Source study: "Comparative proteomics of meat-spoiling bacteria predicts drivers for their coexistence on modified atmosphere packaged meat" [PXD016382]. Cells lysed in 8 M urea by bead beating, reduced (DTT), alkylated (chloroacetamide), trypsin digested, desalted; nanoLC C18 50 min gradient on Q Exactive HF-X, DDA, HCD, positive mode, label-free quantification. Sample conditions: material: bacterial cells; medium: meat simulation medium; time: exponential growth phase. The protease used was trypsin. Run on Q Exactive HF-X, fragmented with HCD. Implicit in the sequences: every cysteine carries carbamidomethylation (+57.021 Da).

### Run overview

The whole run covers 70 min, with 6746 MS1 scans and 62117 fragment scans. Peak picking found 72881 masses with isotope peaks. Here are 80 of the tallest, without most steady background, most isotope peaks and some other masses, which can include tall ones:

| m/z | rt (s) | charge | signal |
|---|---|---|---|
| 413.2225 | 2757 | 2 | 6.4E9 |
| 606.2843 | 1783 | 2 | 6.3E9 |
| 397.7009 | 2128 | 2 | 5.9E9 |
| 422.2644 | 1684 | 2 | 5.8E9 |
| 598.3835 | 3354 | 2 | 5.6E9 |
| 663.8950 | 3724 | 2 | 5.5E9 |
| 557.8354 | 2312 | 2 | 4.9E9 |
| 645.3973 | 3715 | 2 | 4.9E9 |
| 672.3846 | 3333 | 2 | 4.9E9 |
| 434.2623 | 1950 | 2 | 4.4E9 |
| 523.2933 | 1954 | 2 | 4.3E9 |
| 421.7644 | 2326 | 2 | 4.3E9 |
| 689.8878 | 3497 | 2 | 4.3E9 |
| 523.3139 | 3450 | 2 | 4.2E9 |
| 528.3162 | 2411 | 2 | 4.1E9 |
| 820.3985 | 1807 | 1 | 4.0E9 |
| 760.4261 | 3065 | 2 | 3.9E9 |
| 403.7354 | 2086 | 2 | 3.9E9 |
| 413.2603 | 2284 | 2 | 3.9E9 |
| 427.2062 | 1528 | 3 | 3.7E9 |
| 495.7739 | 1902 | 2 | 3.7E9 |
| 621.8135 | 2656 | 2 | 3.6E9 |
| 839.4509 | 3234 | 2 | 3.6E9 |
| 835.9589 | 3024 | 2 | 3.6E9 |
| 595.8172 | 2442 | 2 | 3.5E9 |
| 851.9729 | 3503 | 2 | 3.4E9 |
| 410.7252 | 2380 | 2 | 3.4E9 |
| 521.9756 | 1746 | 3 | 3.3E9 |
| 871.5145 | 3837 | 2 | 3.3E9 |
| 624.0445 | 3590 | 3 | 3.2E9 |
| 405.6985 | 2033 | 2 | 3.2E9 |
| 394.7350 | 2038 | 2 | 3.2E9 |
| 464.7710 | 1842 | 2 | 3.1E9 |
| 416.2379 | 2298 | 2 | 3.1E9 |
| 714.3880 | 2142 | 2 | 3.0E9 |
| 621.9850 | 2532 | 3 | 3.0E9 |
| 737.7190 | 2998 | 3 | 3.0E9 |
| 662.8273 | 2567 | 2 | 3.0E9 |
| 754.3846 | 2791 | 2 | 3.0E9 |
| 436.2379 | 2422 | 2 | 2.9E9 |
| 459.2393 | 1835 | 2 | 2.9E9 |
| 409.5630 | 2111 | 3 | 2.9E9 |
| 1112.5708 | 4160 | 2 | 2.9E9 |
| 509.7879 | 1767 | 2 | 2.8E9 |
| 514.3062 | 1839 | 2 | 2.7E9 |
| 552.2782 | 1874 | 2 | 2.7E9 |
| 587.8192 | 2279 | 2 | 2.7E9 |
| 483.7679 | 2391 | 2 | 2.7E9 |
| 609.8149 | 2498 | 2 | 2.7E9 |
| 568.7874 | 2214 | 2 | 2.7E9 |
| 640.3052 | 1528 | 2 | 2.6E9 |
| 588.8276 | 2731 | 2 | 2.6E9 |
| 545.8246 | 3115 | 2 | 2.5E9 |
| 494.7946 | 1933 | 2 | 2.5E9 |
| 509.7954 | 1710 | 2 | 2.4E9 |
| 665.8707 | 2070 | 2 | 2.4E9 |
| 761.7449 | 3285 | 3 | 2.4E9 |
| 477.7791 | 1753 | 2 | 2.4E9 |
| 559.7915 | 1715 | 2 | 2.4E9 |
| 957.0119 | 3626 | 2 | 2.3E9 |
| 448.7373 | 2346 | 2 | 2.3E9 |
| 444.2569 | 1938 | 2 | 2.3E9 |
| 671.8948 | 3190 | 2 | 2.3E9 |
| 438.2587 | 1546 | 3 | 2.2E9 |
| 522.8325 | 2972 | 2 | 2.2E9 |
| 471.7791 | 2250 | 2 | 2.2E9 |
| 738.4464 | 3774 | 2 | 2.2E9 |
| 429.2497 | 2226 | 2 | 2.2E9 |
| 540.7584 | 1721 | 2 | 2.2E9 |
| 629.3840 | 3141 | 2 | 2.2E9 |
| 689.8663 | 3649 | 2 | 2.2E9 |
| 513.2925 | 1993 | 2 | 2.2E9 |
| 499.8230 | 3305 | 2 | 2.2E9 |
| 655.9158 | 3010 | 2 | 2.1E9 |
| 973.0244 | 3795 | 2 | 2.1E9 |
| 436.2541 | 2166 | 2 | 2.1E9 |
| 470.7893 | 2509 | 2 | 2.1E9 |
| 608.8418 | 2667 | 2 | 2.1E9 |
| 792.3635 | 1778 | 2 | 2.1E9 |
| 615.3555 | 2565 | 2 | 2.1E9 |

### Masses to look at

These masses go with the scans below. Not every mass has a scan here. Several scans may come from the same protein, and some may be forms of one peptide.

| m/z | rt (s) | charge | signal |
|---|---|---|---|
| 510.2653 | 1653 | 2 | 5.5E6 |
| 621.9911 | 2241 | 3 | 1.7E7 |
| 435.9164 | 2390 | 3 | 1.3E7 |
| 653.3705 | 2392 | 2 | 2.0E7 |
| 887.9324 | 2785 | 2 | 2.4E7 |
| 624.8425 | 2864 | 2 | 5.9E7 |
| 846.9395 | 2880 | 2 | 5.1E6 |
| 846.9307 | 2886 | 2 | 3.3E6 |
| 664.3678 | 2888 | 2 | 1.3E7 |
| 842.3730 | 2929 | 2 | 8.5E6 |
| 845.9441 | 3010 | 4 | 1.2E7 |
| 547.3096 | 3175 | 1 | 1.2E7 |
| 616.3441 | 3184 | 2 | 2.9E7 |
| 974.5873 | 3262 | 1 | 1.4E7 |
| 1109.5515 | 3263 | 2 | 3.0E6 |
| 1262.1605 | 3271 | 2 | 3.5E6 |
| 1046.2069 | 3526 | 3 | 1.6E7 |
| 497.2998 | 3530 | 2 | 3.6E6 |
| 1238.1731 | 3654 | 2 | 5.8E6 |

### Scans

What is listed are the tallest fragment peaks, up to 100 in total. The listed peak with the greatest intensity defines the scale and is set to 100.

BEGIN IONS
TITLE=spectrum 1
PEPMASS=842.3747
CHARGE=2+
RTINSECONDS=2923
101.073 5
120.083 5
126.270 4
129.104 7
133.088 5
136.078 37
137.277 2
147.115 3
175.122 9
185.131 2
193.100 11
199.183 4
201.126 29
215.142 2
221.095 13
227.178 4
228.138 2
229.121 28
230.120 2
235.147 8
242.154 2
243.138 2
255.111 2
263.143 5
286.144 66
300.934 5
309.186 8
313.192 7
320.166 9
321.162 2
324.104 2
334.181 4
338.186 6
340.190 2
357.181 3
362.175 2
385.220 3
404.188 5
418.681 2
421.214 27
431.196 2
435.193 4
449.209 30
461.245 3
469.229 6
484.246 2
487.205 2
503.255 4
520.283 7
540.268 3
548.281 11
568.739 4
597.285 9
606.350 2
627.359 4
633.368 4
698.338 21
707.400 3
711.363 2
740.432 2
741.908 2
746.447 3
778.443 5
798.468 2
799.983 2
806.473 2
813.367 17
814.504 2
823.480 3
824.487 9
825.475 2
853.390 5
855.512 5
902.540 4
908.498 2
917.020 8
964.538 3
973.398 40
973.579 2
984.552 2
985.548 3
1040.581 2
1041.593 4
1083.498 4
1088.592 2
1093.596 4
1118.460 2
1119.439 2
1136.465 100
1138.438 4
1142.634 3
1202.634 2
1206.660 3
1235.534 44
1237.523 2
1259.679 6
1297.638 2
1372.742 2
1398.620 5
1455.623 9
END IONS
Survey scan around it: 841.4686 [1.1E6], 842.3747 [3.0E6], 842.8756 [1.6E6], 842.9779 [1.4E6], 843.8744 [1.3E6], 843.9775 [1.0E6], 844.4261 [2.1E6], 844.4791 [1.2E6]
Suggested sequence: DLGYVYCDTGAMYR (99%)
Assigned peaks: {"y1+ +R": 175.122, "y2+ +Y": 338.186, "y3+ +M": 469.229, "y4+ +A": 540.268, "y5+ +G": 597.285, "y6+ +T": 698.338, "y7+ +D": 813.367, "y8+ +C": 973.398, "y8++": 487.205, "y9+ +Y": 1136.465, "y9++": 568.739, "y10+ +V": 1235.534, "y12+ +GY": 1455.623, "b2+ +DL": 229.121, "b3+ +G": 286.144, "b4+ +Y": 449.209, "b5+ +V": 548.281, "y2-NH3+": 321.162, "y9-H2O+": 1118.460, "y9-NH3+": 1119.439, "b4-H2O+": 431.196, "a2+": 201.126, "a4+": 421.214, "a5+": 520.283, "int GY-CO": 193.100, "int GY": 221.095, "int YV-CO": 235.147, "int YV": 263.143, "int GYV": 320.166, "int YC": 324.104, "int LGY": 334.181, "imm Y": 136.078}

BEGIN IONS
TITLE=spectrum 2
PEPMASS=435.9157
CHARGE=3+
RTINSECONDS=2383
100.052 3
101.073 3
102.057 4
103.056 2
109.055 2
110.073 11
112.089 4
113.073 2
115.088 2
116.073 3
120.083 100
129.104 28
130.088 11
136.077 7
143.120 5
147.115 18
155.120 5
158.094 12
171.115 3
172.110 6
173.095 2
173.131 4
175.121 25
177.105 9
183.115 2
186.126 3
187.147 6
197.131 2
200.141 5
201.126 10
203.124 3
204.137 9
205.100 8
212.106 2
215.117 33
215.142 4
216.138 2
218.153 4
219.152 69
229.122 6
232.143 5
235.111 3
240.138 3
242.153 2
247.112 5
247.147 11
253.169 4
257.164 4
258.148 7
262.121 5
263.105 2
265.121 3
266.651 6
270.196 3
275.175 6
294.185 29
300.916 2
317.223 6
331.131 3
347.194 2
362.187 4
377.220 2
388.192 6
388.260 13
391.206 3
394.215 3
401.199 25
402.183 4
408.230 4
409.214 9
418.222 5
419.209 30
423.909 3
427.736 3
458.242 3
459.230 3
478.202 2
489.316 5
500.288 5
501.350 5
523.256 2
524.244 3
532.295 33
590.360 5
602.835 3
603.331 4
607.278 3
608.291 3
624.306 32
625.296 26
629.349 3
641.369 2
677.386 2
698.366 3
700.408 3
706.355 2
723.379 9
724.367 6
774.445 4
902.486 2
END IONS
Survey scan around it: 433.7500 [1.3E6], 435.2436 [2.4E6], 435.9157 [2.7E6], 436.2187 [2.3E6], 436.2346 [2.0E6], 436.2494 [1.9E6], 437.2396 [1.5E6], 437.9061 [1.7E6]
Suggested sequence: LRFDPSTTIQK (99%)
Assigned peaks: {"y1+ +K": 147.115, "y2+ +Q": 275.175, "y3+ +I": 388.260, "y5+ +TT": 590.360, "y6+ +S": 677.386, "y7+ +P": 774.445, "b2+ +LR": 270.196, "b4+ +FD": 532.295, "b4++": 266.651, "b5+ +P": 629.349, "y1-H2O+": 129.104, "y1-NH3+": 130.088, "y2-H2O+": 257.164, "y2-NH3+": 258.148, "b2-NH3+": 253.169, "b6-H2O+": 698.366, "int RFD": 419.209, "imm Q": 101.073, "imm R-NH3": 112.089, "imm F": 120.083}

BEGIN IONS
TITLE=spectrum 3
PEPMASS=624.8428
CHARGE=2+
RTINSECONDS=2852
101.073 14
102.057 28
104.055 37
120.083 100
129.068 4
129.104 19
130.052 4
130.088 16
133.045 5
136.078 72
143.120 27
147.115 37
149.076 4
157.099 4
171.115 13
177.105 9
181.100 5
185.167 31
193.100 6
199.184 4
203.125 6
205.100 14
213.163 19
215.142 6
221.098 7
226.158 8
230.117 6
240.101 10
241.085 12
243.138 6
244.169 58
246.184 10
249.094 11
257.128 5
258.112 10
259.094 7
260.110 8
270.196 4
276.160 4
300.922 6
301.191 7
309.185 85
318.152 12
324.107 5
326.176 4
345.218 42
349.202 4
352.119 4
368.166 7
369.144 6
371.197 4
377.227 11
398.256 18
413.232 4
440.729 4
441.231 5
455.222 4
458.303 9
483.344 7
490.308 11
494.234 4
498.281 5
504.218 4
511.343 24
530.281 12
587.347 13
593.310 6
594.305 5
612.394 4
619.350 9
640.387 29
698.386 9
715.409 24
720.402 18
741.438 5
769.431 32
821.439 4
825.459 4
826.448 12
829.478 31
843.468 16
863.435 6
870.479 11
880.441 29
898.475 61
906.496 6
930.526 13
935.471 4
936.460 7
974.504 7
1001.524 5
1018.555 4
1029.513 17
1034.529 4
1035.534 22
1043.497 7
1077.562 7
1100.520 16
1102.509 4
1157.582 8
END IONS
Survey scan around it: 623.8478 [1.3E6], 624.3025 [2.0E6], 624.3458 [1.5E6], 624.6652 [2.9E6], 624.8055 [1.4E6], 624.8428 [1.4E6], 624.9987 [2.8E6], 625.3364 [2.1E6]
Suggested sequence: GIM[+15.9949]TPLETIEK selected as M+1 (55%); else anything else (45%)
Assigned peaks: {"y1+ +K": 147.115, "y2+ +E": 276.160, "y7+": 829.478, "y8+ +T": 930.526, "y9+ +M[+15.9949]": 1077.562, "b2+ +GI": 171.115, "b3+ +M[+15.9949]": 318.152, "y1-H2O+": 129.104, "y1-NH3+": 130.088, "y9-H2O++": 530.281, "a2+": 143.120, "imm E": 102.057, "imm M": 104.055}

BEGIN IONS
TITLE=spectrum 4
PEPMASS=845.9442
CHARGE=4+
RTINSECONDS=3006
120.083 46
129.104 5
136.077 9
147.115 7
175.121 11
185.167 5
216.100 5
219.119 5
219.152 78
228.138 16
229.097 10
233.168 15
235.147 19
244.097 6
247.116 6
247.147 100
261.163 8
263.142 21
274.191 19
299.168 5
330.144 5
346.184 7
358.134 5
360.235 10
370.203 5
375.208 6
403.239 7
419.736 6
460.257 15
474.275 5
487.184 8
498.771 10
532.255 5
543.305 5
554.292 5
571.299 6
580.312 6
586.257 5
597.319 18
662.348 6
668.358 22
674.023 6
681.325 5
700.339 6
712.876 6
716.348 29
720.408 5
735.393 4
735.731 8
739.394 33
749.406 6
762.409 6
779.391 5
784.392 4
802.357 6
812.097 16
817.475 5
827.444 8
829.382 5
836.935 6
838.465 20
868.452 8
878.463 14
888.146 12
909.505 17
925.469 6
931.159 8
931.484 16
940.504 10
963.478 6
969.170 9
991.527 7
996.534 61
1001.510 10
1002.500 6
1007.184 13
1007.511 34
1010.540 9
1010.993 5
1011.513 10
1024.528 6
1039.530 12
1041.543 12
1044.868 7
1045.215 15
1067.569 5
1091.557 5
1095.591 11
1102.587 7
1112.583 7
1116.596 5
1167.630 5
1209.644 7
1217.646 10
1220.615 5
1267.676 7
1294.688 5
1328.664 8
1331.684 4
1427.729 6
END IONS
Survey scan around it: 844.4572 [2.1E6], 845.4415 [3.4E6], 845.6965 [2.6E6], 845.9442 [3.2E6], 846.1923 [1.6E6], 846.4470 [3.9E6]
Suggested sequence: VFINNEEVTEAIRQPDVTNNVSAVAAHGEVR selected as M+2 (95%)
Assigned peaks: {"y1+ +R": 175.121, "y2+ +V": 274.191, "y3+ +E": 403.239, "y4+ +G": 460.257, "y5+ +H": 597.319, "y5++": 299.168, "y6+ +A": 668.358, "y7+ +A": 739.394, "y7++": 370.203, "y8+ +V": 838.465, "y8++": 419.736, "y9+ +A": 909.505, "y10+ +S": 996.534, "y10++": 498.771, "y11+ +V": 1095.591, "y12+ +N": 1209.644, "y13++ +N": 662.348, "y14++ +T": 712.876, "y15++ +V": 762.409, "y17++ +PD": 868.452, "y19++ +RQ": 1010.540, "y19+++": 674.023, "y21++ +AI": 1102.587, "y21+++": 735.393, "y23++ +TE": 1217.646, "y23+++": 812.097, "y25++ +EV": 1331.684, "y25+++": 888.146, "y26+++ +E": 931.159, "y27+++ +N": 969.170, "y28+++ +N": 1007.184, "y29+++ +I": 1044.868, "b2+ +VF": 247.147, "b3+ +I": 360.235, "b4+ +N": 474.275, "b5-NH3+": 571.299, "b6-NH3+": 700.339, "b7-NH3+": 829.382, "b13-H2O++": 749.406, "a2+": 219.152, "int TN": 216.100, "int IN": 228.138, "int NN": 229.097, "int FI-CO": 233.168, "int NE": 244.097, "int FI": 261.163, "int TNN": 330.144, "int FIN": 375.208, "int NNEE": 487.184, "imm F": 120.083, "y21+++ isotope": 735.731, "y28+++ isotope": 1007.511}

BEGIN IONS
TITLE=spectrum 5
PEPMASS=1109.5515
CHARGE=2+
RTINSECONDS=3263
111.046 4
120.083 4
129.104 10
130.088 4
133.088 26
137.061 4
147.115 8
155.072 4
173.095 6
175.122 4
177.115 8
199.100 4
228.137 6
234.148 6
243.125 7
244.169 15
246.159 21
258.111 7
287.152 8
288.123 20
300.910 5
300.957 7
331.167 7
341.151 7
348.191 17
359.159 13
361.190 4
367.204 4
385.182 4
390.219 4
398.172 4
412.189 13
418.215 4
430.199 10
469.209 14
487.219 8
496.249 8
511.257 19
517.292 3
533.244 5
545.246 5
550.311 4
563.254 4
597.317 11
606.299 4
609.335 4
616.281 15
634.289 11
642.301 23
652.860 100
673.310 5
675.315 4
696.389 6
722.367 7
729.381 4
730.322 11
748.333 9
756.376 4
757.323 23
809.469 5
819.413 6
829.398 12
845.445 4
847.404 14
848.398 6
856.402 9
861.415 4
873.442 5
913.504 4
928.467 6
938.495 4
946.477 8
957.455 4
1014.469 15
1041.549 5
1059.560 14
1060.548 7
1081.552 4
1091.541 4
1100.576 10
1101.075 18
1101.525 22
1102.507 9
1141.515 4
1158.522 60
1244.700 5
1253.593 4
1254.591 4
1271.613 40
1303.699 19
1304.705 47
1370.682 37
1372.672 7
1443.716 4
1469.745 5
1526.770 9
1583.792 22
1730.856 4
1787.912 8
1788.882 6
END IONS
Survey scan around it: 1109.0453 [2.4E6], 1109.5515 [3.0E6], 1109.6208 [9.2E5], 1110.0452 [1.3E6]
Suggested sequence: TADAAGFGGVVLGSGTVDMYNSK selected as M+1 (99%)
Assigned peaks: {"y1+ +K": 147.115, "y2+ +S": 234.148, "y3+ +N": 348.191, "y4+ +Y": 511.257, "y5+ +M": 642.301, "y6+ +D": 757.323, "y7+ +V": 856.402, "y8+ +T": 957.455, "y9+ +G": 1014.469, "y11+ +GS": 1158.522, "y12+ +L": 1271.613, "y13+ +V": 1370.682, "y14+ +V": 1469.745, "y15+ +G": 1526.770, "y16+ +G": 1583.792, "y17+ +F": 1730.856, "b2+ +TA": 173.095, "b3+ +D": 288.123, "b4+ +A": 359.159, "b5+ +A": 430.199, "b6+ +G": 487.219, "b7+ +F": 634.289, "b9+ +GG": 748.333, "b10+ +V": 847.404, "b11+ +V": 946.477, "b12+ +L": 1059.560, "y1-H2O+": 129.104, "y1-NH3+": 130.088, "y3-NH3+": 331.167, "y12-H2O+": 1253.593, "y12-NH3+": 1254.591, "b4-H2O+": 341.151, "b5-H2O+": 412.189, "b6-H2O+": 469.209, "b7-H2O+": 616.281, "b8-H2O+": 673.310, "b9-H2O+": 730.322, "b10-H2O+": 829.398, "b11-H2O+": 928.467, "b12-H2O+": 1041.549, "a7+": 606.299, "a10+": 819.413, "int ADA": 258.111, "int FGGV": 361.190, "imm F": 120.083}

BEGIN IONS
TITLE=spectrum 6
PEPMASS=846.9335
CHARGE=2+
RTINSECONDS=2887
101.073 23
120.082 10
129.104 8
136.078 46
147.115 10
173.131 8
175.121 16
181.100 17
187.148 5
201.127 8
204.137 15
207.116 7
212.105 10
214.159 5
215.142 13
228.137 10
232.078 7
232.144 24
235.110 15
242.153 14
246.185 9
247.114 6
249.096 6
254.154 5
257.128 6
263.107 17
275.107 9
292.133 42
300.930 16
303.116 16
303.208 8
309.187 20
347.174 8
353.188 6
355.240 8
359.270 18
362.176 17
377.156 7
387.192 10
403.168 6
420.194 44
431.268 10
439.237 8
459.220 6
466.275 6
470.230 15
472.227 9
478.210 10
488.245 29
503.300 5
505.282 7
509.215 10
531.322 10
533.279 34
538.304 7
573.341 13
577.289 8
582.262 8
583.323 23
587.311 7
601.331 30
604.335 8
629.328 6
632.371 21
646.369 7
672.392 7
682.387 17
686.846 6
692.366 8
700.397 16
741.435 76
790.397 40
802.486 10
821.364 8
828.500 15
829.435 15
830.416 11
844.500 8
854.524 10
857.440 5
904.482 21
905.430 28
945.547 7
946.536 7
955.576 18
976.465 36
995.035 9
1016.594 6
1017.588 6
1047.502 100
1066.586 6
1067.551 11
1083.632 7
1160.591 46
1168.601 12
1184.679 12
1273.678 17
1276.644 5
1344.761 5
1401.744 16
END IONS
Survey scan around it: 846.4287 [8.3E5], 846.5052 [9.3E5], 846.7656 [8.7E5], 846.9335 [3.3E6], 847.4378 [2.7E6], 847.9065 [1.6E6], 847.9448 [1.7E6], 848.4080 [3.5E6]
Suggested sequence: YQQLIAADGGVVMDGR (99%)
Assigned peaks: {"y1+ +R": 175.121, "y2+ +G": 232.144, "y3+ +D": 347.174, "y4+ +M": 478.210, "y5+ +V": 577.289, "y8+ +GGV": 790.397, "y9+ +D": 905.430, "y10+ +A": 976.465, "y11+ +A": 1047.502, "y12+ +I": 1160.591, "y13+ +L": 1273.678, "y14+ +Q": 1401.744, "b2+ +YQ": 292.133, "b3+ +Q": 420.194, "b4+ +L": 533.279, "b5+ +I": 646.369, "y8-NH3++": 387.192, "y14-H2O++": 692.366, "b2-NH3+": 275.107, "b3-NH3+": 403.168, "a4+": 505.282, "int QLI": 355.240, "imm Q": 101.073, "imm Y": 136.078}
Another precursor seems to contribute: AYYETYGMNVNITR (2+), giving b2+ 235.110, y4+ 503.300, y8+ 904.482, y9+ 1067.551, y10+ 1168.601

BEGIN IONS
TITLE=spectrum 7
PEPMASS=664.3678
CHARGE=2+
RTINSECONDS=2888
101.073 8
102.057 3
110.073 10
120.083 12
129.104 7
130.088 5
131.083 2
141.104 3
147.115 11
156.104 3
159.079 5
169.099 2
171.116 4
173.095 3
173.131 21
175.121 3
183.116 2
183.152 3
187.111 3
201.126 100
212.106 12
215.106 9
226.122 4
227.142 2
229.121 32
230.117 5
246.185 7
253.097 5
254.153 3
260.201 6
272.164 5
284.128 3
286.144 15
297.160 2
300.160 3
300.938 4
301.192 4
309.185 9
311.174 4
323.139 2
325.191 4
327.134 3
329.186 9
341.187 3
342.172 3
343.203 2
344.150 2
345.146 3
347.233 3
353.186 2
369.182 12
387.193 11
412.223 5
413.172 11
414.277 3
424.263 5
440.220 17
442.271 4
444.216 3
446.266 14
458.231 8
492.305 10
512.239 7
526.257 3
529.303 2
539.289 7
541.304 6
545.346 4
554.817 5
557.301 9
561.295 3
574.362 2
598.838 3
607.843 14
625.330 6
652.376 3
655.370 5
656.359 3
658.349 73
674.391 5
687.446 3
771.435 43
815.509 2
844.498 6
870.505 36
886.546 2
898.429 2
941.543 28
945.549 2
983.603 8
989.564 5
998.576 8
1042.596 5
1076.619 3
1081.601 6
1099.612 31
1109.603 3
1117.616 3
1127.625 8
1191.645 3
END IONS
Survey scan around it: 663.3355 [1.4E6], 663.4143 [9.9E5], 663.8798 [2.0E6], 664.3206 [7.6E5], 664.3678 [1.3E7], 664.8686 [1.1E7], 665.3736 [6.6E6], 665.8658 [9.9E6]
Suggested sequence: DIGTAVLPDAEVK (99%)
Assigned peaks: {"y1+ +K": 147.115, "y2+ +V": 246.185, "y4+ +AE": 446.266, "y5+ +D": 561.295, "y6+ +P": 658.349, "y7+ +L": 771.435, "y8+ +V": 870.505, "y9+ +A": 941.543, "y10+ +T": 1042.596, "y11+ +G": 1099.612, "b2+ +DI": 229.121, "b3+ +G": 286.144, "b4+ +T": 387.193, "b5+ +A": 458.231, "b6+ +V": 557.301, "y1-H2O+": 129.104, "y1-NH3+": 130.088, "y11-H2O+": 1081.601, "y11-H2O++": 541.304, "b4-H2O+": 369.182, "b5-H2O+": 440.220, "b6-H2O+": 539.289, "b7-H2O+": 652.376, "a2+": 201.126, "a6+": 529.303, "int GT-CO": 131.083, "int GT": 159.079, "int IG": 171.116, "int TA": 173.095, "int GTA-H2O": 212.106, "int GTA": 230.117, "int IGT-H2O": 254.153, "int IGT": 272.164, "int PDA": 284.128, "int AEV": 300.160, "int GTAV": 329.186, "int IGTA": 343.203, "int PDAE": 413.172, "imm E": 102.057}
Another precursor seems to contribute: VDEPAQLQSVLK (2+), giving b2+ 215.106, y2+ 260.201, b3+ 344.150, b5+ 512.239, y5+ 574.362, y6+ 687.446, y7+ 815.509, y8+ 886.546, y9+ 983.603

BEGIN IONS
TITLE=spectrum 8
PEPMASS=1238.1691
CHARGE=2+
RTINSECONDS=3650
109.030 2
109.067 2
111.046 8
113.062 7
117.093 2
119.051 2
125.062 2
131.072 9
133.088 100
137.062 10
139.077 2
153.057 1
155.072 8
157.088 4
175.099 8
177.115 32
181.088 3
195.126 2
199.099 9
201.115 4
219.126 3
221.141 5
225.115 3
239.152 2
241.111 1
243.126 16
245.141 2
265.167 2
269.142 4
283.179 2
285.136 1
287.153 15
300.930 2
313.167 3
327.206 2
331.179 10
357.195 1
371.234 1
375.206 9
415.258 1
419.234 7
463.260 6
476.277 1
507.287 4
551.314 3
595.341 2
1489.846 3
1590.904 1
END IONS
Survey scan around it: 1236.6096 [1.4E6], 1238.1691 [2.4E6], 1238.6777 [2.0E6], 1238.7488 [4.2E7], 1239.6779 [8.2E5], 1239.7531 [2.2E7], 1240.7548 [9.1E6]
Suggested sequence: EIANQLSETPTTQGVFAVISLEK (60%); else anything else (40%)
Assigned peaks: {"y4+": 476.277, "y14+": 1489.846, "y15+ +T": 1590.904, "y3-H2O+": 371.234}

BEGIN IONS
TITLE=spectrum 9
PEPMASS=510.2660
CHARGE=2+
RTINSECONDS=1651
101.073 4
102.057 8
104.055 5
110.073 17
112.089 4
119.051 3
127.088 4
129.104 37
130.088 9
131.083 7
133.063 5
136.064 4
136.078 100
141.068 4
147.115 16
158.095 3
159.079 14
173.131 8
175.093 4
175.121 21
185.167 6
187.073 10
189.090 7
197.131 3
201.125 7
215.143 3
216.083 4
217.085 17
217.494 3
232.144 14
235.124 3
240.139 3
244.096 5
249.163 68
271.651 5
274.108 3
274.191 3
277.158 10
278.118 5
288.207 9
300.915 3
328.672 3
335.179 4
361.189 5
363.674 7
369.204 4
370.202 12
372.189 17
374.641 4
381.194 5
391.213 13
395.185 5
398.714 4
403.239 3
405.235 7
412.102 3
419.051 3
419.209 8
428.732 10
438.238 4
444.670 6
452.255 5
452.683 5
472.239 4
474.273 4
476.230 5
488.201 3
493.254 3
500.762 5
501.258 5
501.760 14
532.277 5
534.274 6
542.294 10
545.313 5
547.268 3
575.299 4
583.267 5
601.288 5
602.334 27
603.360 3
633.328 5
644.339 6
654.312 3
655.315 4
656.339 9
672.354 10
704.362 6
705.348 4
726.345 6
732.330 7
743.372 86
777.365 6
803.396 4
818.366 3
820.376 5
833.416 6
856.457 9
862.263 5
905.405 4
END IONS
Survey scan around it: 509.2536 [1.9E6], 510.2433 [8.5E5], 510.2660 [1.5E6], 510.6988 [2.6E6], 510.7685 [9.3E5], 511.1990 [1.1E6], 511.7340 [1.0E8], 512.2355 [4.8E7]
Suggested sequence: YISNHMVR (99%)
Assigned peaks: {"y1+ +R": 175.121, "y2+ +V": 274.191, "y3+ +M": 405.235, "y4+ +H": 542.294, "y4++": 271.651, "y5+ +N": 656.339, "y5++": 328.672, "y6+ +S": 743.372, "y6++": 372.189, "y7+ +I": 856.457, "y7++": 428.732, "b2+ +YI": 277.158, "y1-NH3+": 158.095, "y6-NH3+": 726.345, "y6-NH3++": 363.674, "a2+": 249.163, "precursor-H2O++": 501.258, "int IS-CO": 173.131, "int IS": 201.125, "imm M": 104.055, "imm H": 110.073, "imm R-NH3": 112.089, "imm Y": 136.078}

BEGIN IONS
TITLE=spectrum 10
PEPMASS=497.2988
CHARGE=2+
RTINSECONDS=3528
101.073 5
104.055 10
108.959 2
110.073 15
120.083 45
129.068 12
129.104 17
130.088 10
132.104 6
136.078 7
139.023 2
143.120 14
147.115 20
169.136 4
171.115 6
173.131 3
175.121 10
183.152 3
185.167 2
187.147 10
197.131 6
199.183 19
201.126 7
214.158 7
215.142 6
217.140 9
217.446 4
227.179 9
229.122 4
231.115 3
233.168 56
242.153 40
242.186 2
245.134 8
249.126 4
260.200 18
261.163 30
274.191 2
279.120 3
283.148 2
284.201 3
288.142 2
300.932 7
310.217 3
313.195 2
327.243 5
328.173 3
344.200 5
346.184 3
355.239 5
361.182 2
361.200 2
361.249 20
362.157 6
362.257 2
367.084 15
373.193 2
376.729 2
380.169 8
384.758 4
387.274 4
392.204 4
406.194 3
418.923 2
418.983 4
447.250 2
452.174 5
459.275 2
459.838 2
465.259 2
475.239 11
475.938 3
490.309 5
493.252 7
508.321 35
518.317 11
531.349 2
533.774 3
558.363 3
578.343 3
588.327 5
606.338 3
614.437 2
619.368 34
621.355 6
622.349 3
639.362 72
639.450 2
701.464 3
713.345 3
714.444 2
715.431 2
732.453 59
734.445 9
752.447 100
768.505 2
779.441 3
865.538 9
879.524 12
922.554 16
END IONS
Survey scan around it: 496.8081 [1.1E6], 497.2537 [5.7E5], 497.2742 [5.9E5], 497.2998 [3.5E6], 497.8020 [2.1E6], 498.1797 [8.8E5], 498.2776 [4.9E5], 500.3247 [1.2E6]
Suggested sequence: AGILMFTLK (99%)
Assigned peaks: {"y1+ +K": 147.115, "y2+ +L": 260.200, "y3+ +T": 361.249, "y4+ +F": 508.321, "y5+ +M": 639.362, "y6+ +L": 752.447, "y6++": 376.729, "y7+ +I": 865.538, "y8+ +G": 922.554, "b2+ +AG": 129.068, "b3+ +I": 242.153, "b4+ +L": 355.239, "y1-H2O+": 129.104, "y1-NH3+": 130.088, "y4-H2O+": 490.309, "y5-H2O+": 621.355, "a2+": 101.073, "a3+": 214.158, "a4+": 327.243, "int GI-CO": 143.120, "int GI": 171.115, "int TL-CO": 187.147, "int TL-H2O": 197.131, "int IL-CO": 199.183, "int TL": 215.142, "int LM-CO": 217.140, "int IL": 227.179, "int FT-H2O": 231.115, "int LM": 245.134, "int FT": 249.126, "int MF": 279.120, "int GIL": 284.201, "int MFT-H2O": 362.157, "int MFT": 380.169, "int LMF": 392.204, "int LMFT": 493.252, "imm M": 104.055, "imm F": 120.083}

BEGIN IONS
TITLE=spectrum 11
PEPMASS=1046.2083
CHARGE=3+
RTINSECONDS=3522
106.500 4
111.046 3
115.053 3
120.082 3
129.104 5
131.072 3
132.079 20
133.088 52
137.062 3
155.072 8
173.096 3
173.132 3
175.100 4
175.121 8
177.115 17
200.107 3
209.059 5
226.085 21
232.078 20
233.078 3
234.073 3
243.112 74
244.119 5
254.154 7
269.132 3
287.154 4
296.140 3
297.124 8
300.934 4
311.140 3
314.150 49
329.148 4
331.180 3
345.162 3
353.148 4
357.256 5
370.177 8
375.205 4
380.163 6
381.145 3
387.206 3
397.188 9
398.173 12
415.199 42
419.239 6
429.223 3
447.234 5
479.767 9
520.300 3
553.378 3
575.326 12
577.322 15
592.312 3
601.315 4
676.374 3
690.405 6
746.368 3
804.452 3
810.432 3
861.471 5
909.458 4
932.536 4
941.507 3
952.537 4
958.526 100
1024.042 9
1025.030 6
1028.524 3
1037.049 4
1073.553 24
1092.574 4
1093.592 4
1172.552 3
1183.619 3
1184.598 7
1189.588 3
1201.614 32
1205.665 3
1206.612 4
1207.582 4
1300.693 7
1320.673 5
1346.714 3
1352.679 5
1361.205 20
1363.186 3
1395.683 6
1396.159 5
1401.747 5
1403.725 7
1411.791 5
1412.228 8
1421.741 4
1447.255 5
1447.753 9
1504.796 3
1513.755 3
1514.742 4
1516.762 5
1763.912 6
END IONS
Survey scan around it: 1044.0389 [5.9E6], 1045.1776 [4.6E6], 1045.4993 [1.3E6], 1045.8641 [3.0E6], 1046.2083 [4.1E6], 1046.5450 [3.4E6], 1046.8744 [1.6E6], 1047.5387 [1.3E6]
Suggested sequence: NQATPTFTKPFLCLDTVQDPGNLGTMIR selected as M+1 (99%)
Assigned peaks: {"y1+ +R": 175.121, "y4+ +TMI": 520.300, "y5+ +G": 577.322, "y6+ +L": 690.405, "y7+ +N": 804.452, "y8+ +G": 861.471, "y9+ +P": 958.526, "y9++": 479.767, "y10+ +D": 1073.553, "y11+ +Q": 1201.614, "y11++": 601.315, "y12+ +V": 1300.693, "y14+ +DT": 1516.762, "y24++": 1361.205, "y26++ +AT": 1447.255, "b2+ +NQ": 243.112, "b3+ +A": 314.150, "b4+ +T": 415.199, "b14++": 810.432, "y9-NH3+": 941.507, "y11-NH3+": 1184.598, "b2-NH3+": 226.085, "b3-H2O+": 296.140, "b3-NH3+": 297.124, "b4-H2O+": 397.188, "b4-NH3+": 398.173, "b16-H2O++": 909.458, "a4+": 387.206, "int AT": 173.096, "int QA": 200.107, "int PTFTK": 575.326, "int PFLCLD": 746.368, "imm F": 120.082, "y26++ isotope": 1447.753}

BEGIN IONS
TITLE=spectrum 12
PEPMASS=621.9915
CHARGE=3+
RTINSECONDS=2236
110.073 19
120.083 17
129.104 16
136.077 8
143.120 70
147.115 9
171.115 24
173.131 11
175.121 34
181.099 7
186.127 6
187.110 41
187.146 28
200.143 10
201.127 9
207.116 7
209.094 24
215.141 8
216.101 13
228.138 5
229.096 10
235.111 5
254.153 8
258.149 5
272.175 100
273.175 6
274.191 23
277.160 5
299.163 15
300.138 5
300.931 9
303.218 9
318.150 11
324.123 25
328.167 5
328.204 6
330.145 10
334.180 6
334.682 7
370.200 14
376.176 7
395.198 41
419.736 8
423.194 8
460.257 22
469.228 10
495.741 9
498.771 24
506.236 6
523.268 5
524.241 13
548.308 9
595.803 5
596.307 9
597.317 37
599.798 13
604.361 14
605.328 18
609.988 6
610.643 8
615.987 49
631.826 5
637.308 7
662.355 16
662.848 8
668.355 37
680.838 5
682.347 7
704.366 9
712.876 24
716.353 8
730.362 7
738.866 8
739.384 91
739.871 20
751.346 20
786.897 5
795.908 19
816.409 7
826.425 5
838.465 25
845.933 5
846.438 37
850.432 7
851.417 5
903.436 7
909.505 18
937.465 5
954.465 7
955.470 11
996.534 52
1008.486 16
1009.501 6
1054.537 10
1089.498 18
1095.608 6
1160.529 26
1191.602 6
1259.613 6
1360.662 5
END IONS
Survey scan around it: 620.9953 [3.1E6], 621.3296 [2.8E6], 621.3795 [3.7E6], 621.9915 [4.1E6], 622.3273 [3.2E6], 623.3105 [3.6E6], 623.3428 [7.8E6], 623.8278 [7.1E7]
Suggested sequence: QPDVTNNVSAVAAHGEVR (99%)
Assigned peaks: {"y1+ +R": 175.121, "y2+ +V": 274.191, "y4+ +GE": 460.257, "y5+ +H": 597.317, "y5++": 299.163, "y6+ +A": 668.355, "y6++": 334.682, "y7++ +A": 370.200, "y8+ +V": 838.465, "y8++": 419.736, "y9+ +A": 909.505, "y10+ +S": 996.534, "y10++": 498.771, "y11+ +V": 1095.608, "y11++": 548.308, "y12++ +N": 605.328, "y13++ +N": 662.355, "y14++ +T": 712.876, "y14-NH3++": 704.366, "b2-NH3+": 209.094, "b3-NH3+": 324.123, "b4-NH3+": 423.194, "b5-NH3+": 524.241, "b6-H2O+": 637.308, "b7-H2O+": 751.346, "b10-H2O+": 1008.486, "precursor-H2O+++": 615.987, "int AV-CO": 143.120, "int AV": 171.115, "int VT-CO": 173.131, "int VS": 187.110, "int VT": 201.127, "int TN": 216.101, "int NN": 229.096, "int VSA": 258.149, "int NNV": 328.167, "int TNN": 330.145, "imm H": 110.073}

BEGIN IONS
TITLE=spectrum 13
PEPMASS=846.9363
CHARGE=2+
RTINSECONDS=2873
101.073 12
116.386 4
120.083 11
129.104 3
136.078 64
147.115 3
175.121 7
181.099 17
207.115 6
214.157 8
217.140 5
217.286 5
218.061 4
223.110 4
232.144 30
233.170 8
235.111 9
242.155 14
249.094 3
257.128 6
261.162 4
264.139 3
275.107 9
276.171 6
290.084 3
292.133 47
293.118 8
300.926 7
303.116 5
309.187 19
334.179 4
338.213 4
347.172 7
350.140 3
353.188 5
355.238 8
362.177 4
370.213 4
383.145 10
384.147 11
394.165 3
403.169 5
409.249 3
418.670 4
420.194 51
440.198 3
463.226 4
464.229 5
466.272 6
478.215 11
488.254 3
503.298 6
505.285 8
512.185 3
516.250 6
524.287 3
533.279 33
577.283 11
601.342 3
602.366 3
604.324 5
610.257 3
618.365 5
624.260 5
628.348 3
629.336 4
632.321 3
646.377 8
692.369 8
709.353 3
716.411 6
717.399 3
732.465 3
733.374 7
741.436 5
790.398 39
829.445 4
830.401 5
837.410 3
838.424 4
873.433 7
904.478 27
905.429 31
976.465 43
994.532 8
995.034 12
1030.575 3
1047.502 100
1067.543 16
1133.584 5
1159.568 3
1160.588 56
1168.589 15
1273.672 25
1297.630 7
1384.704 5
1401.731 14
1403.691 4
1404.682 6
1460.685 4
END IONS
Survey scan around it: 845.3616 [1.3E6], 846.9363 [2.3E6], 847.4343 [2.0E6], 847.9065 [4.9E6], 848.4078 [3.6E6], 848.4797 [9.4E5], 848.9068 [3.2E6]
The same precursor as scan 6 and at about the same time. The peaks in common include that scan's y5+, y8+, y9+, y10+, y11+, y12+, y13+ and y14+.
Suggested sequence: YQQLIAADGGVVMDGR (99%)
Assigned peaks: {"y1+ +R": 175.121, "y2+ +G": 232.144, "y3+ +D": 347.172, "y4+ +M": 478.215, "y5+ +V": 577.283, "y7+ +GV": 733.374, "y8+ +G": 790.398, "y9+ +D": 905.429, "y10+ +A": 976.465, "y11+ +A": 1047.502, "y12+ +I": 1160.588, "y13+ +L": 1273.672, "y14+ +Q": 1401.731, "b2+ +YQ": 292.133, "b3+ +Q": 420.194, "b4+ +L": 533.279, "b6+ +IA": 717.399, "y14-NH3+": 1384.704, "y14-H2O++": 692.369, "b2-NH3+": 275.107, "b3-NH3+": 403.169, "b4-NH3+": 516.250, "b5-H2O+": 628.348, "b5-NH3+": 629.336, "a2+": 264.139, "a4+": 505.285, "precursor-NH3++": 838.424, "int QL-CO": 214.157, "int QL": 242.155, "int QQ": 257.128, "int QLI": 355.238, "int QQL": 370.213, "imm Q": 101.073, "imm Y": 136.078}
Another precursor seems to contribute: AYYETYGMNVNITR (2+), giving b2+ 235.111, y2+ 276.171, y4+ 503.298, y5+ 602.366, y6+ 716.411, y8+ 904.478, y9+ 1067.543, y10+ 1168.589, y11+ 1297.630

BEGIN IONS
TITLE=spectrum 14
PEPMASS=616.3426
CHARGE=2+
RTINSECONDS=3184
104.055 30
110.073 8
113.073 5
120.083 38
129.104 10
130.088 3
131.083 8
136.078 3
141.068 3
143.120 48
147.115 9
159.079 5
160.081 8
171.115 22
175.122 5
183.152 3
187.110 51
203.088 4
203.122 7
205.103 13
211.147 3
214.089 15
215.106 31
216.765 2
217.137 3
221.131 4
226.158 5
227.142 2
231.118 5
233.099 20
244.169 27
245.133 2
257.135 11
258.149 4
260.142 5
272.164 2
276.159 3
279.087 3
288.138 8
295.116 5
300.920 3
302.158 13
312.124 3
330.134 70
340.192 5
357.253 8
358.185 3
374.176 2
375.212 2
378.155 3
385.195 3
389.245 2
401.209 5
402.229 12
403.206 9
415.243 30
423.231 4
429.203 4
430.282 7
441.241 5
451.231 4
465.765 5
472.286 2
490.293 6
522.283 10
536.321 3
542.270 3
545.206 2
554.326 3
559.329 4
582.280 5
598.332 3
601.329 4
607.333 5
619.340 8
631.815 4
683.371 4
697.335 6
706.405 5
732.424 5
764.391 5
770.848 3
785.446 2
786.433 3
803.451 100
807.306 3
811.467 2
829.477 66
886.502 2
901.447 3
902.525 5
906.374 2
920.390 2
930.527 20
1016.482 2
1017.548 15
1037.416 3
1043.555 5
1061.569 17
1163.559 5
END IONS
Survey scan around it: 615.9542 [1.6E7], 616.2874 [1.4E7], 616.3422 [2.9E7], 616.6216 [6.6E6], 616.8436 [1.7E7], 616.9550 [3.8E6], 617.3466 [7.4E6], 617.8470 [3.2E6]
Suggested sequence: GIMTPLETIEK (99%)
Assigned peaks: {"y1+ +K": 147.115, "y2+ +E": 276.159, "y3+ +I": 389.245, "y4+ +T": 490.293, "y5+ +E": 619.340, "y6+ +L": 732.424, "y7+ +P": 829.477, "y7++": 415.243, "y8+ +T": 930.527, "y8++": 465.765, "y9+ +M": 1061.569, "b2+ +GI": 171.115, "b3+ +M": 302.158, "b4+ +T": 403.206, "y1-H2O+": 129.104, "y1-NH3+": 130.088, "y2-H2O+": 258.149, "y4-H2O+": 472.286, "y5-H2O+": 601.329, "y7-H2O+": 811.467, "y9-H2O+": 1043.555, "y9-H2O++": 522.283, "b4-H2O+": 385.195, "a2+": 143.120, "a4+": 375.212, "precursor-H2O++": 607.333, "int PLE": 340.192, "int TPLE": 441.241, "int PLETI": 554.326, "int PLETIE": 683.371, "imm M": 104.055}
Another precursor seems to contribute: DVDVPFEGVVR (2+), giving y1+ 175.122, b2+ 215.106, b3+ 330.134, b4+ 429.203, y4+ 430.282, y5+ 559.329, y7+ 803.451, y8+ 902.525, y9+ 1017.548

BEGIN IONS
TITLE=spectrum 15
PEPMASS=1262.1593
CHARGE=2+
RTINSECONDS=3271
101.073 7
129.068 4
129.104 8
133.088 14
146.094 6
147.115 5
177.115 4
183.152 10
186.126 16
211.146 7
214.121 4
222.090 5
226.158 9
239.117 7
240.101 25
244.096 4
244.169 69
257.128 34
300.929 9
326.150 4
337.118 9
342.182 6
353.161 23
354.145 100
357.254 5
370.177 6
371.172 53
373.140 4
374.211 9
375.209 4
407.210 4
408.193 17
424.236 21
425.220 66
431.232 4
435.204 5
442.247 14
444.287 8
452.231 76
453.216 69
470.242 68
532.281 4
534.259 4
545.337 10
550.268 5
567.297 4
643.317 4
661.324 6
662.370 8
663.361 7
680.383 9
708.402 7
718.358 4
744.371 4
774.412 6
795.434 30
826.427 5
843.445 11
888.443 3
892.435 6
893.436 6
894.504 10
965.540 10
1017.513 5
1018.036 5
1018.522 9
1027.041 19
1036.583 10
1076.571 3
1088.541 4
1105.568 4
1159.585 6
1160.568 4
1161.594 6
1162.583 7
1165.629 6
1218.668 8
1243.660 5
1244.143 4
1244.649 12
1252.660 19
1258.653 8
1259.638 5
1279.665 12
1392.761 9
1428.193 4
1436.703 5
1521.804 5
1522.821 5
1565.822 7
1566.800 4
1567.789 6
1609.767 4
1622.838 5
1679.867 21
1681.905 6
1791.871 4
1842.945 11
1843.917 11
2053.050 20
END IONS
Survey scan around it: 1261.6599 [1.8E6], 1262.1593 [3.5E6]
Suggested sequence: QQNVPIYGTELNEAAVSYTSIPK selected as M+1 (99%)
Assigned peaks: {"y1+ +K": 147.115, "y2+ +P": 244.169, "y3+ +I": 357.254, "y4+ +S": 444.287, "y5+ +T": 545.337, "y6+ +Y": 708.402, "y7+ +S": 795.434, "y8+ +V": 894.504, "y9+ +A": 965.540, "y10+ +A": 1036.583, "y11+ +E": 1165.629, "y12+ +N": 1279.665, "y13+ +L": 1392.761, "y14+ +E": 1521.804, "y15+ +T": 1622.838, "y16+ +G": 1679.867, "y17+ +Y": 1842.945, "y19+ +PI": 2053.050, "y19++": 1027.041, "y20++ +V": 1076.571, "b2+ +QQ": 257.128, "b3+ +N": 371.172, "b4+ +V": 470.242, "b5+ +P": 567.297, "b6+ +I": 680.383, "b7+ +Y": 843.445, "b11+": 1243.660, "y1-H2O+": 129.104, "y2-H2O+": 226.158, "y19-H2O++": 1018.036, "y19-NH3++": 1018.522, "b2-H2O+": 239.117, "b2-NH3+": 240.101, "b3-H2O+": 353.161, "b3-NH3+": 354.145, "b4-H2O+": 452.231, "b4-NH3+": 453.216, "b5-NH3+": 550.268, "b6-H2O+": 662.370, "b6-NH3+": 663.361, "b7-NH3+": 826.427, "a1+": 101.073, "a4+": 442.247, "precursor-H2O++": 1252.660, "int PI-CO": 183.152, "int NV-CO": 186.126, "int PI": 211.146, "int NV": 214.121, "int NE": 244.096, "int QNV": 342.182, "int PIY": 374.211, "int PIYG": 431.232, "int PIYGT": 532.281, "int PIYGTE": 661.324}

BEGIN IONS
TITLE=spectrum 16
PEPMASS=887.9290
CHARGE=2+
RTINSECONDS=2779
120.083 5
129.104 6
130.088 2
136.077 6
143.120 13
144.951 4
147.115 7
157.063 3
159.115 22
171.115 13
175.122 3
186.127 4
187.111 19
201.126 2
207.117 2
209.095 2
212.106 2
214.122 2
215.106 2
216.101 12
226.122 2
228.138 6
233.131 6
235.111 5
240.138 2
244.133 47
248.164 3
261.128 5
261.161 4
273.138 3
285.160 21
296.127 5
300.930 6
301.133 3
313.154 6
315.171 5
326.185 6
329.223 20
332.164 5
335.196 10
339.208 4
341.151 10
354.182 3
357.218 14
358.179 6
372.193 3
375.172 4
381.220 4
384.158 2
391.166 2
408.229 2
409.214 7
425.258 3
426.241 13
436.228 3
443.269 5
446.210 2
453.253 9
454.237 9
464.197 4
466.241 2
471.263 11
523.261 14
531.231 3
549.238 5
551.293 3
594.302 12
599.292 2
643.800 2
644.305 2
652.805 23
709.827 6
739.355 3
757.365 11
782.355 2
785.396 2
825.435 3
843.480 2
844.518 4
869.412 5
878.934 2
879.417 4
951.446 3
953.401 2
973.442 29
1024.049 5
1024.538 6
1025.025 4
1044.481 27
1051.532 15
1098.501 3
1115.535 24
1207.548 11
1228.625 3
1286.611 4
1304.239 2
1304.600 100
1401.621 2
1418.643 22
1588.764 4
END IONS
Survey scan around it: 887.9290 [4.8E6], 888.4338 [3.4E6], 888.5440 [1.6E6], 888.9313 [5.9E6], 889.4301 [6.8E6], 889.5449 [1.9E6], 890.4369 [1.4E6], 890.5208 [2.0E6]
Suggested sequence: SVGLNPYASEYAGMSTK (99%)
Assigned peaks: {"y1+ +K": 147.115, "y2+ +T": 248.164, "y3+ +S": 335.196, "y4+ +M": 466.241, "y5+ +G": 523.261, "y6+ +A": 594.302, "y7+ +Y": 757.365, "y9+ +SE": 973.442, "y10+ +A": 1044.481, "y11+ +Y": 1207.548, "y12+ +P": 1304.600, "y12++": 652.805, "y13+ +N": 1418.643, "y13++": 709.827, "y15+ +GL": 1588.764, "b2+ +SV": 187.111, "b3+ +G": 244.133, "b4+ +L": 357.218, "b5+ +N": 471.263, "y1-H2O+": 129.104, "y1-NH3+": 130.088, "y7-H2O+": 739.355, "y12-H2O++": 643.800, "y13-NH3+": 1401.621, "b3-H2O+": 226.122, "b4-H2O+": 339.208, "b5-H2O+": 453.253, "b5-NH3+": 454.237, "b6-NH3+": 551.293, "b8-NH3+": 785.396, "a2+": 159.115, "a4+": 329.223, "a5+": 443.269, "precursor-H2O++": 878.934, "precursor-NH3++": 879.417, "int GL-CO": 143.120, "int GL": 171.115, "int YA-CO": 207.117, "int NP": 212.106, "int LN": 228.138, "int PY-CO": 233.131, "int YA": 235.111, "int PY": 261.128, "int GLN": 285.160, "int PYA": 332.164, "int NPY": 375.172, "int NPYA": 446.210, "imm Y": 136.077, "y12-H2O++ isotope": 644.305}

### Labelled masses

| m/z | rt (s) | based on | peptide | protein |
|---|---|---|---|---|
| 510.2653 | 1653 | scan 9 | YISNHMVR | ABC transporter permease (A0A5F0MZL6) |
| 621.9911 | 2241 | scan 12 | QPDVTNNVSAVAAHGEVR | cmk |
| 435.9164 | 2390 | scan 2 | LRFDPSTTIQK | cmk |
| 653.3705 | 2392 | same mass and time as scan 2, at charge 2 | LRFDPSTTIQK | cmk |
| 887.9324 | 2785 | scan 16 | SVGLNPYASEYAGMSTK | ABC transporter permease (A0A5F0MZL6) |
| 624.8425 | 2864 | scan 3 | GIM[+15.9949]TPLETIEK selected as M+1 (uncertain) | cmk, if the peptide is right |
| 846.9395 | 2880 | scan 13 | YQQLIAADGGVVMDGR | cmk |
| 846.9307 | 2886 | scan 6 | YQQLIAADGGVVMDGR | cmk |
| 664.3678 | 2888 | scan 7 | DIGTAVLPDAEVK | cmk |
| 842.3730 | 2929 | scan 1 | DLGYVYCDTGAMYR | cmk |
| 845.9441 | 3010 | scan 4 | VFINNEEVTEAIRQPDVTNNVSAVAAHGEVR selected as M+2 | cmk |
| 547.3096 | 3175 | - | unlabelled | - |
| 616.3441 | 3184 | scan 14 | GIMTPLETIEK | cmk |
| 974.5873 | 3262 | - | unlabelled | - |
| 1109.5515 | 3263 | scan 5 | TADAAGFGGVVLGSGTVDMYNSK selected as M+1 | RNA methyltransferase (A0A4R9CGU8) |
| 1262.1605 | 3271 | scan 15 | QQNVPIYGTELNEAAVSYTSIPK selected as M+1 | RNA methyltransferase (A0A4R9CGU8) |
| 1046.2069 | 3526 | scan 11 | NQATPTFTKPFLCLDTVQDPGNLGTMIR selected as M+1 | RNA methyltransferase (A0A4R9CGU8) |
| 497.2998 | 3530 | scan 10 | AGILMFTLK | RNA methyltransferase (A0A4R9CGU8) |
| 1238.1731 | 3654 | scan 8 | EIANQLSETPTTQGVFAVISLEK (uncertain) | RNA methyltransferase (A0A4R9CGU8), if the peptide is right |

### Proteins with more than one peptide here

- Scans 1, 2, 4, 6, 7, 12, 13 and 14: 7 peptides of Cytidylate kinase (cmk, A0A7Z8CXC5). These scans cover residues 28-41, 69-110, 116-144 and 166-176 of its 224 residues. Scan 3 may belong here too.
- Scans 5, 10, 11 and 15: 4 peptides of RNA methyltransferase (MX635_11890, A0A4R9CGU8). These scans cover residues 98-148, 176-198 and 242-250 of its 251 residues. Scan 8 may belong here too.
- Scans 9 and 16: 2 peptides of ABC transporter permease (CKN69_12505, A0A5F0MZL6). These scans cover residues 153-160 and 222-238 of its 355 residues.